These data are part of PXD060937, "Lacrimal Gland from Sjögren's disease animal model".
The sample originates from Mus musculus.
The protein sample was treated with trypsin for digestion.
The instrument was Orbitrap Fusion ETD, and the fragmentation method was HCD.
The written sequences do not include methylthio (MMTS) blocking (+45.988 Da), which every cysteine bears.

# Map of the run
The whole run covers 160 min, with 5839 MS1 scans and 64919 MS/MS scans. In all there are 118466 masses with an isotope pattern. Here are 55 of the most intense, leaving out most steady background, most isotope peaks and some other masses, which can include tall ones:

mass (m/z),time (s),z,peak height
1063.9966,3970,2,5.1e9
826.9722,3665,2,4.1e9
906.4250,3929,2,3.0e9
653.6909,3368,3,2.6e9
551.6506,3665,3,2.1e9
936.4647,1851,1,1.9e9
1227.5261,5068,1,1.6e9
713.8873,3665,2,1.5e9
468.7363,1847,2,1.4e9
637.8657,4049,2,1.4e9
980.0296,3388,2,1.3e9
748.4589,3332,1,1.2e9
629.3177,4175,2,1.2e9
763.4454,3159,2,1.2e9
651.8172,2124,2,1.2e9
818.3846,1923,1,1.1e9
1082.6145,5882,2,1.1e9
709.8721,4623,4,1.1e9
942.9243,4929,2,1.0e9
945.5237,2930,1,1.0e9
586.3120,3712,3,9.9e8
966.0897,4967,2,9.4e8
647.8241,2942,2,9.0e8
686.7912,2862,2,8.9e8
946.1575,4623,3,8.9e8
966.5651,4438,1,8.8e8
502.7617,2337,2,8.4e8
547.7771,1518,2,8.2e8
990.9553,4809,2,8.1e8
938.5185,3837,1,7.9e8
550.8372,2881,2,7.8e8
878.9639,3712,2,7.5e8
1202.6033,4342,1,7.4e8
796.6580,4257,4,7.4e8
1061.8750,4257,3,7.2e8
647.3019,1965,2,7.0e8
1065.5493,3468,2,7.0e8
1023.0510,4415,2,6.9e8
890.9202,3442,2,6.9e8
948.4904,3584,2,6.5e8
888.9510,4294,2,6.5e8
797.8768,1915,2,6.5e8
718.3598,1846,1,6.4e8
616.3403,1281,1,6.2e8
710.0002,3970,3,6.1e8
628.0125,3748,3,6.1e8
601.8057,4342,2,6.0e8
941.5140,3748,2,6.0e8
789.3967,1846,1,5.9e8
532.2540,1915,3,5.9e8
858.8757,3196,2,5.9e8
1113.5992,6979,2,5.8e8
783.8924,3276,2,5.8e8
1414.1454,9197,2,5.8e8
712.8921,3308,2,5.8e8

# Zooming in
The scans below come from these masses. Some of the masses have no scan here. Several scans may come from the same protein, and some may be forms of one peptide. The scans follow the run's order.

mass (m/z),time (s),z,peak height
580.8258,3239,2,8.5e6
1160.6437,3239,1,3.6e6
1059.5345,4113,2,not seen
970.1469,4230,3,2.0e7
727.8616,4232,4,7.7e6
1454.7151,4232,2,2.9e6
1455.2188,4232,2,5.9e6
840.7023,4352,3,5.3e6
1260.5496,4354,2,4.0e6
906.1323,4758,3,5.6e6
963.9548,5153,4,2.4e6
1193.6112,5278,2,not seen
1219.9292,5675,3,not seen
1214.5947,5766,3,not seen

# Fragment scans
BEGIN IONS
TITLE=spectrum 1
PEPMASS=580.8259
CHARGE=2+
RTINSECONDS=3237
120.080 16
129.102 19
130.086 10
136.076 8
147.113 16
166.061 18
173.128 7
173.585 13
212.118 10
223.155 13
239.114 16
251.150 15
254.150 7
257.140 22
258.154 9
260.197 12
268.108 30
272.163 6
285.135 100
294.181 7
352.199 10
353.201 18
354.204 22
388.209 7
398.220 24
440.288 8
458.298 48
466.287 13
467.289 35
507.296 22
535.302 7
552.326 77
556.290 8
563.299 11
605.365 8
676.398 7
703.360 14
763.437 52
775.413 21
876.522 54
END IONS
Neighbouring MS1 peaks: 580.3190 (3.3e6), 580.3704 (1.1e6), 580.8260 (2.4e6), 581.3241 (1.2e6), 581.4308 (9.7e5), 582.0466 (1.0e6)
Possible identities:
  FHISAFPTLK 99%
Protein: Protein disulfide-isomerase A5 (Pdia5, Q921X9)
Assigned peaks:
- immonium F, 120.080
- y1-H2O, 129.102
- y1-NH3, 130.086
- y1, 147.113
- internal HI-CO, 223.155
- internal HI, 251.150
- internal ISA-H2O, 254.150
- a2, 257.140
- y2, 260.197
- internal ISA, 272.163
- b2, 285.135
- y5-H2O++, 294.181
- b3, 398.220
- y4-H2O, 440.288
- y4, 458.298
- y9++, 507.296
- b5, 556.290
- y5, 605.365
- y6, 676.398
- b6, 703.360
- y7, 763.437
- y8, 876.522

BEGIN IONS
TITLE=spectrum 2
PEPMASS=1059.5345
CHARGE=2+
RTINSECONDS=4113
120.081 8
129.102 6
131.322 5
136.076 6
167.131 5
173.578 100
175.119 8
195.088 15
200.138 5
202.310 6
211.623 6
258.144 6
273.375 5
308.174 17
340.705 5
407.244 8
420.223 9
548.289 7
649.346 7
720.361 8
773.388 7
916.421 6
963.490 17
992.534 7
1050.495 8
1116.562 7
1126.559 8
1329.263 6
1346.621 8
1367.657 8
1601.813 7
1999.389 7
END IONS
Possible identities:
  GHIVLAGMNVYPSEFENIK 90%
Protein: Protein disulfide-isomerase A5 (Pdia5, Q921X9)
Assigned peaks:
- immonium F, 120.081
- y1-H2O, 129.102
- immonium Y, 136.076
- b2, 195.088
- b3, 308.174
- b4, 407.244
- y8, 963.490
- b10, 992.534
- y9, 1126.559

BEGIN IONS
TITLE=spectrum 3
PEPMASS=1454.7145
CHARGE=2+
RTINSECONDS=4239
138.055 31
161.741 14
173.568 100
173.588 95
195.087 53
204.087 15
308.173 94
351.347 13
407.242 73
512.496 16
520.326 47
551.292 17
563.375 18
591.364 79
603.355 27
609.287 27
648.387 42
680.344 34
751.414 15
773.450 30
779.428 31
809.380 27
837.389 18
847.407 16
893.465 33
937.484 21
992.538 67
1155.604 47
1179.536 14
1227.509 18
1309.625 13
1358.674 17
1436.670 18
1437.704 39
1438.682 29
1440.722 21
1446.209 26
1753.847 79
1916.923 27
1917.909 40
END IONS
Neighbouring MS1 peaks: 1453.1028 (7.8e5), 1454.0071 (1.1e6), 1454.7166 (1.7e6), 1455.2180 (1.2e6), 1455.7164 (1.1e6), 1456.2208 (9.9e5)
Compared with scan 2, the neutral mass is about 790.36 Da heavier. Shared peaks include that scan's b2, b3, b4 and b10. Moved by the same mass: that scan's y8 to 1753.847 (y14 here), y9 to 1916.923 (y15 here).
Possible identities:
  GHIVLAGMNVYPSEFENIKEEYNVR 99%
Protein: Protein disulfide-isomerase A5 (Pdia5, Q921X9)
Assigned peaks:
- b2, 195.087
- b3, 308.173
- b4, 407.242
- b5, 520.326
- y4, 551.292
- b6, 591.364
- b7, 648.387
- y5, 680.344
- b8, 779.428
- y6, 809.380
- b9, 893.465
- y7, 937.484
- b10, 992.538
- b11, 1155.604
- b23-NH3++, 1309.625
- b24-H2O++, 1358.674
- y11, 1440.722
- precursor-NH3++, 1446.209
- y14, 1753.847
- y15, 1916.923

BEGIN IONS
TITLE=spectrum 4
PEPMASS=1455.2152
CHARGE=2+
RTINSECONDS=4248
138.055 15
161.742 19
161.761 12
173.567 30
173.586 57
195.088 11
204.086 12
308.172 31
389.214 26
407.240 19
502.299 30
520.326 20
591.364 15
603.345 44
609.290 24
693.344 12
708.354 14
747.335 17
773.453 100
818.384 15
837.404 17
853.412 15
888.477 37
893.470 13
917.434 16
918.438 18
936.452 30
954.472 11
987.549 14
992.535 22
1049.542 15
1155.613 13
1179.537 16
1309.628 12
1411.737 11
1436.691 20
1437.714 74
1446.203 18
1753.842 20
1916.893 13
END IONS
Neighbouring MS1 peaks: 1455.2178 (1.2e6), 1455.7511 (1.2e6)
Possible identities:
  GHIVLAGMNVYPSEFENIKEEYNVR at M+1 90%
Protein: Protein disulfide-isomerase A5 (Pdia5, Q921X9)
Assigned peaks:
- b2, 195.088
- b3, 308.172
- b4, 407.240
- b5, 520.326
- b6, 591.364
- b9, 893.470
- b10, 992.535
- b11, 1155.613
- b23-NH3++, 1309.628
- precursor-NH3++, 1446.203
- y14, 1753.842
- y15, 1916.893

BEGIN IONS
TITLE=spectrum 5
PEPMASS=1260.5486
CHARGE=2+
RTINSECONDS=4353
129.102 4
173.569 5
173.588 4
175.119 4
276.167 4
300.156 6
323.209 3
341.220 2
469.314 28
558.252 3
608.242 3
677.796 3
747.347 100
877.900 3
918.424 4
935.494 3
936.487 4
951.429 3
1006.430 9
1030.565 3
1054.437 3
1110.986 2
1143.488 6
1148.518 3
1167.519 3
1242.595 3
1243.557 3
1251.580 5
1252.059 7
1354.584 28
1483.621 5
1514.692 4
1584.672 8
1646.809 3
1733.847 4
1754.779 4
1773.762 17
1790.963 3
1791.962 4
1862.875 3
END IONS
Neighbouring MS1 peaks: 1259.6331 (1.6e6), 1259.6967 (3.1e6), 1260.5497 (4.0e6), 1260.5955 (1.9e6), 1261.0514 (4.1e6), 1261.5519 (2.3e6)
Possible identities:
  GELLGCFGLTEPNHGSDPGGMETR 99%
Protein: Glutaryl-CoA dehydrogenase, mitochondrial (Gcdh, Q60759)
Assigned peaks:
- y1, 175.119
- y2, 276.167
- b3, 300.156
- internal PNHGSD, 608.242
- y13++, 677.796
- y7, 747.347
- y17++, 877.900
- b9-H2O, 918.424
- y18++, 951.429
- y10, 1006.430
- y20++, 1054.437
- y21++, 1110.986
- y11, 1143.488
- b11-H2O, 1148.518
- y22++, 1167.519
- y13, 1354.584
- y14, 1483.621
- b14, 1514.692
- y15, 1584.672
- y17, 1754.779
- b17, 1773.762

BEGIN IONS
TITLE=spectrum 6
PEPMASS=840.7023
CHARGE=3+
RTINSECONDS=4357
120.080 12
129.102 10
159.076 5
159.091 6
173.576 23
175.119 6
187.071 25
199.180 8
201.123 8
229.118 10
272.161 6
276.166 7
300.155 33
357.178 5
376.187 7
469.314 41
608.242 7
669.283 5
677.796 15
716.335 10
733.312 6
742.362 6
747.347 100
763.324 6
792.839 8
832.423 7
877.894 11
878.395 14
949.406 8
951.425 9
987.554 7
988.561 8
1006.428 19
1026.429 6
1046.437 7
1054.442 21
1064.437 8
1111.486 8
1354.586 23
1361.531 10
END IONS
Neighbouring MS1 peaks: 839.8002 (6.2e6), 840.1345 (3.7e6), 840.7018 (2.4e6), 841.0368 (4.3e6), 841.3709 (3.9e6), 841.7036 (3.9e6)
The same neutral mass as scan 5, in a different charge state and at about the same time. Shared peaks include scan 5's y2, y7, y10, y13, y13++, y17++, y18++ and y20++.
Possible identities:
  GELLGCFGLTEPNHGSDPGGMETR 99%
Protein: Glutaryl-CoA dehydrogenase, mitochondrial (Gcdh, Q60759)
Assigned peaks:
- immonium F, 120.080
- a2, 159.076
- y1, 175.119
- b2, 187.071
- a3, 272.161
- y2, 276.166
- b3, 300.155
- internal PNHGSD, 608.242
- y13-NH3++, 669.283
- y13++, 677.796
- y14-H2O++, 733.312
- y7, 747.347
- y15++, 792.839
- y17++, 877.894
- y17++ isotope, 878.395
- y9, 949.406
- y18++, 951.425
- y10, 1006.428
- y20++, 1054.442
- y13, 1354.586

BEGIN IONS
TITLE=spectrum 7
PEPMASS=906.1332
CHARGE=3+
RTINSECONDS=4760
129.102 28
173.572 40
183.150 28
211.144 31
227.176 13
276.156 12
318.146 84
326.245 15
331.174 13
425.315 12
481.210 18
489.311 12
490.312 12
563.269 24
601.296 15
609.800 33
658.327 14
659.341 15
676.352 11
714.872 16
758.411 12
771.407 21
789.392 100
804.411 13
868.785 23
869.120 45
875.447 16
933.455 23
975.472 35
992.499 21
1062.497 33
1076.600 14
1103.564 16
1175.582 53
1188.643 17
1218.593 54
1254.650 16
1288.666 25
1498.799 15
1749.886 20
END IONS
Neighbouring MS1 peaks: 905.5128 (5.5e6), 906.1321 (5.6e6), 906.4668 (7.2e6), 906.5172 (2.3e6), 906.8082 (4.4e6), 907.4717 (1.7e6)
Possible identities:
  SSRPVFDWKDPLILEEQLTADEK 99%
Protein: Glutaryl-CoA dehydrogenase, mitochondrial (Gcdh, Q60759)
Assigned peaks:
- y1-H2O, 129.102
- internal PL-CO, 183.150
- internal PL, 211.144
- internal LI, 227.176
- y2, 276.156
- b3, 331.174
- y5, 563.269
- b10++, 609.800
- b11++, 658.327
- y6, 676.352
- b12++, 714.872
- b13++, 771.407
- b7, 789.392
- y7, 804.411
- y8, 933.455
- b8, 975.472
- y9, 1062.497
- b9, 1103.564
- y10, 1175.582
- b10, 1218.593
- y11, 1288.666
- y13, 1498.799

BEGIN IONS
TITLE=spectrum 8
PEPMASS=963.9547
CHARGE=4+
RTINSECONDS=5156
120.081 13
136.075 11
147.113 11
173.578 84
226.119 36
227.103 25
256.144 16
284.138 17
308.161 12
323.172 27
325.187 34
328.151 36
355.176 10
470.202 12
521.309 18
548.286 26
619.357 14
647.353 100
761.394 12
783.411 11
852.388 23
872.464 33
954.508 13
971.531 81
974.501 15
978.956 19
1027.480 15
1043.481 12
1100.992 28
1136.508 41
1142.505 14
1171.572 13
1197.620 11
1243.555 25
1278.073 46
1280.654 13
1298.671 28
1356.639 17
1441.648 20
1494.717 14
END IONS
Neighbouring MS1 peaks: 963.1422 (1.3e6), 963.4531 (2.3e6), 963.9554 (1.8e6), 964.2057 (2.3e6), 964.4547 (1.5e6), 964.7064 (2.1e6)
Possible identities:
  NPLPPQPQVPETPWADEGGSVYHLTDEDFDQFVK 98%
Protein: Protein disulfide-isomerase A5 (Pdia5, Q921X9)
Assigned peaks:
- immonium F, 120.081
- immonium Y, 136.075
- y1, 147.113
- internal PQ, 226.119
- internal PE, 227.103
- internal PW-CO, 256.144
- internal PW, 284.138
- b3-NH3, 308.161
- internal PPQ, 323.172
- b3, 325.187
- internal PET, 328.151
- internal PWA, 355.176
- internal PWAD, 470.202
- y4, 521.309
- internal PPQPQ, 548.286
- a6, 619.357
- b6, 647.353
- y6, 783.411
- y22+++, 852.388
- b8, 872.464
- b9-NH3, 954.508
- b9, 971.531
- y17++, 978.956
- y8, 1027.480
- y18++, 1043.481
- y19++, 1100.992
- y20++, 1136.508
- y9, 1142.505
- b11, 1197.620
- y10, 1243.555
- y22++, 1278.073
- b12-H2O, 1280.654
- b12, 1298.671
- y11, 1356.639
- y25++, 1441.648

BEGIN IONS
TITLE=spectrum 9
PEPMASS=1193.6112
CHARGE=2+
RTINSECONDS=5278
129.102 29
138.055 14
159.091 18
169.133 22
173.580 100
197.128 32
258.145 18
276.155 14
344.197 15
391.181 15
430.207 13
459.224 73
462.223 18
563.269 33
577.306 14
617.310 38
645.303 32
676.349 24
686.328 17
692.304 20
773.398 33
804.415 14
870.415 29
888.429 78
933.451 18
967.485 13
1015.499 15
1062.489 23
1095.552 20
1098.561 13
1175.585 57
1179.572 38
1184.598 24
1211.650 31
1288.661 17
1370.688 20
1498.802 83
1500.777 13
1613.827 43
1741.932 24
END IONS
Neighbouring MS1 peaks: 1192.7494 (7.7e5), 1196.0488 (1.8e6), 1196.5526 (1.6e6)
Compared with scan 7, the neutral mass is about 330.17 Da lighter. The peaks in common include that scan's y5, y6, y7, y8, y9, y10, y11 and y13. Moved by the same mass: that scan's b7 to 459.224 (b4 here), b8 to 645.303 (b5 here), b9 to 773.398 (b6 here), b10 to 888.429 (b7 here).
Possible identities:
  PVFDWKDPLILEEQLTADEK 99%
Protein: Glutaryl-CoA dehydrogenase, mitochondrial (Gcdh, Q60759)
Assigned peaks:
- y1-H2O, 129.102
- immonium W, 159.091
- a2, 169.133
- b2, 197.128
- y2-H2O, 258.145
- y2, 276.155
- b3, 344.197
- y3, 391.181
- internal DWK, 430.207
- b4, 459.224
- y4, 462.223
- y5, 563.269
- a5, 617.310
- b5, 645.303
- y6, 676.349
- b6, 773.398
- y7, 804.415
- b7-H2O, 870.415
- b7, 888.429
- y8, 933.451
- y9, 1062.489
- y18++, 1095.552
- b9, 1098.561
- y10, 1175.585
- precursor-H2O++, 1184.598
- b10, 1211.650
- y11, 1288.661
- y13, 1498.802
- y14, 1613.827
- y15, 1741.932

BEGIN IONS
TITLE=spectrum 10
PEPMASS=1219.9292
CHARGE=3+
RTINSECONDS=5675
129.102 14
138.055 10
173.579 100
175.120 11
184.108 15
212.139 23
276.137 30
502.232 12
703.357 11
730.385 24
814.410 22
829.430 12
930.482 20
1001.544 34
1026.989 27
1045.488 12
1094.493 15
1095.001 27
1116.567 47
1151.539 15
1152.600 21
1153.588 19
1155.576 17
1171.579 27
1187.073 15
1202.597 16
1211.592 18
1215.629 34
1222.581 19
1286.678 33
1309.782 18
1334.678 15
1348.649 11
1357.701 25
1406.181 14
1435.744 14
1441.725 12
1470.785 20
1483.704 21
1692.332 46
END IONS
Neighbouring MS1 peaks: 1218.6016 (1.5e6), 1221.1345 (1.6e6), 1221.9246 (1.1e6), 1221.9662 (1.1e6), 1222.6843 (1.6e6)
Possible identities:
  M[+15.9949]KPEFESAAEVLHGDAESSGVLAAVDATVNEALAGR 90%
Protein: Protein disulfide-isomerase A5 (Pdia5, Q921X9)
Assigned peaks:
- y1, 175.120
- b2-CH4SO, 212.139
- b2, 276.137
- b4, 502.232
- y7, 730.385
- y9, 930.482
- y10, 1001.544
- b21++, 1094.493
- b21++ isotope, 1095.001
- y11, 1116.567
- y24++, 1155.576
- y12, 1215.629
- y13, 1286.678
- b12, 1348.649
- y14, 1357.701
- b28-H2O++, 1406.181
- y15, 1470.785

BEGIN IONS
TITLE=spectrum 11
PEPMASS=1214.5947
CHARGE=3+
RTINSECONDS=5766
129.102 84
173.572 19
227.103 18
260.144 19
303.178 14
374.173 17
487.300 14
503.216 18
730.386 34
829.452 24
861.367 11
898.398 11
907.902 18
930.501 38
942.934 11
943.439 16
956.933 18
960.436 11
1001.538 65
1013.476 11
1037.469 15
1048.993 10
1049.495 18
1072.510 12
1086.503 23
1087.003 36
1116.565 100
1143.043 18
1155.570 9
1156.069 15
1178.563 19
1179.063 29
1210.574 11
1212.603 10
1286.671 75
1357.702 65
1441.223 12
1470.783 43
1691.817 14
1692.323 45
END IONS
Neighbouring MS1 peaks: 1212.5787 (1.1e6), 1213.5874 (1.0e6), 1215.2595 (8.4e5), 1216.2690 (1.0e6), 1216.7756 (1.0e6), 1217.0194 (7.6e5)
Against scan 10, the neutral mass is about 16.00 Da lighter. Recurring here: scan 10's y7, y9, y10, y11, y13, y14, y15 and y24++. Moved by the same mass, divided by the ion's charge: scan 10's b21++ to 1086.503.
Possible identities:
  MKPEFESAAEVLHGDAESSGVLAAVDATVNEALAGR 90%
Protein: Protein disulfide-isomerase A5 (Pdia5, Q921X9)
Assigned peaks:
- internal PE, 227.103
- b2, 260.144
- y3, 303.178
- internal PEF, 374.173
- y5, 487.300
- internal PEFE, 503.216
- y7, 730.386
- y8, 829.452
- y9, 930.501
- y10, 1001.538
- b21++, 1086.503
- b21++ isotope, 1087.003
- y11, 1116.565
- b22++, 1143.043
- y24++, 1155.570
- y24++ isotope, 1156.069
- b23++, 1178.563
- b23++ isotope, 1179.063
- y13, 1286.671
- y14, 1357.702
- y15, 1470.783
- y34++, 1691.817
- y34++ isotope, 1692.323

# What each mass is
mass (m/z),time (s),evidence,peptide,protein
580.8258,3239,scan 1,FHISAFPTLK,Pdia5
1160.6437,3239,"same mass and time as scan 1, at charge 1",FHISAFPTLK,Pdia5
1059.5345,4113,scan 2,GHIVLAGMNVYPSEFENIK,Pdia5
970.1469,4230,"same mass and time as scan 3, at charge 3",GHIVLAGMNVYPSEFENIKEEYNVR,Pdia5
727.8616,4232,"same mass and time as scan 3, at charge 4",GHIVLAGMNVYPSEFENIKEEYNVR,Pdia5
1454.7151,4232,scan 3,GHIVLAGMNVYPSEFENIKEEYNVR,Pdia5
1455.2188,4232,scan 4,GHIVLAGMNVYPSEFENIKEEYNVR at M+1,Pdia5
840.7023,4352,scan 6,GELLGCFGLTEPNHGSDPGGMETR,Gcdh
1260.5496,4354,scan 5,GELLGCFGLTEPNHGSDPGGMETR,Gcdh
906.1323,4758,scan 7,SSRPVFDWKDPLILEEQLTADEK,Gcdh
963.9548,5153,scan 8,NPLPPQPQVPETPWADEGGSVYHLTDEDFDQFVK,Pdia5
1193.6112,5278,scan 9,PVFDWKDPLILEEQLTADEK,Gcdh
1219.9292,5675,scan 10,M[+15.9949]KPEFESAAEVLHGDAESSGVLAAVDATVNEALAGR,Pdia5
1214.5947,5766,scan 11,MKPEFESAAEVLHGDAESSGVLAAVDATVNEALAGR,Pdia5

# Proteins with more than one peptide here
- Scans 1, 2, 3, 4, 8, 10 and 11: 5 peptides of Protein disulfide-isomerase A5 (Pdia5, Q921X9). These scans cover residues 199-223, 256-289 and 309-354 of its 517 residues.
- Scans 5, 6, 7 and 9: 3 peptides of Glutaryl-CoA dehydrogenase, mitochondrial (Gcdh, Q60759). These scans cover residues 43-65 and 171-194 of its 438 residues.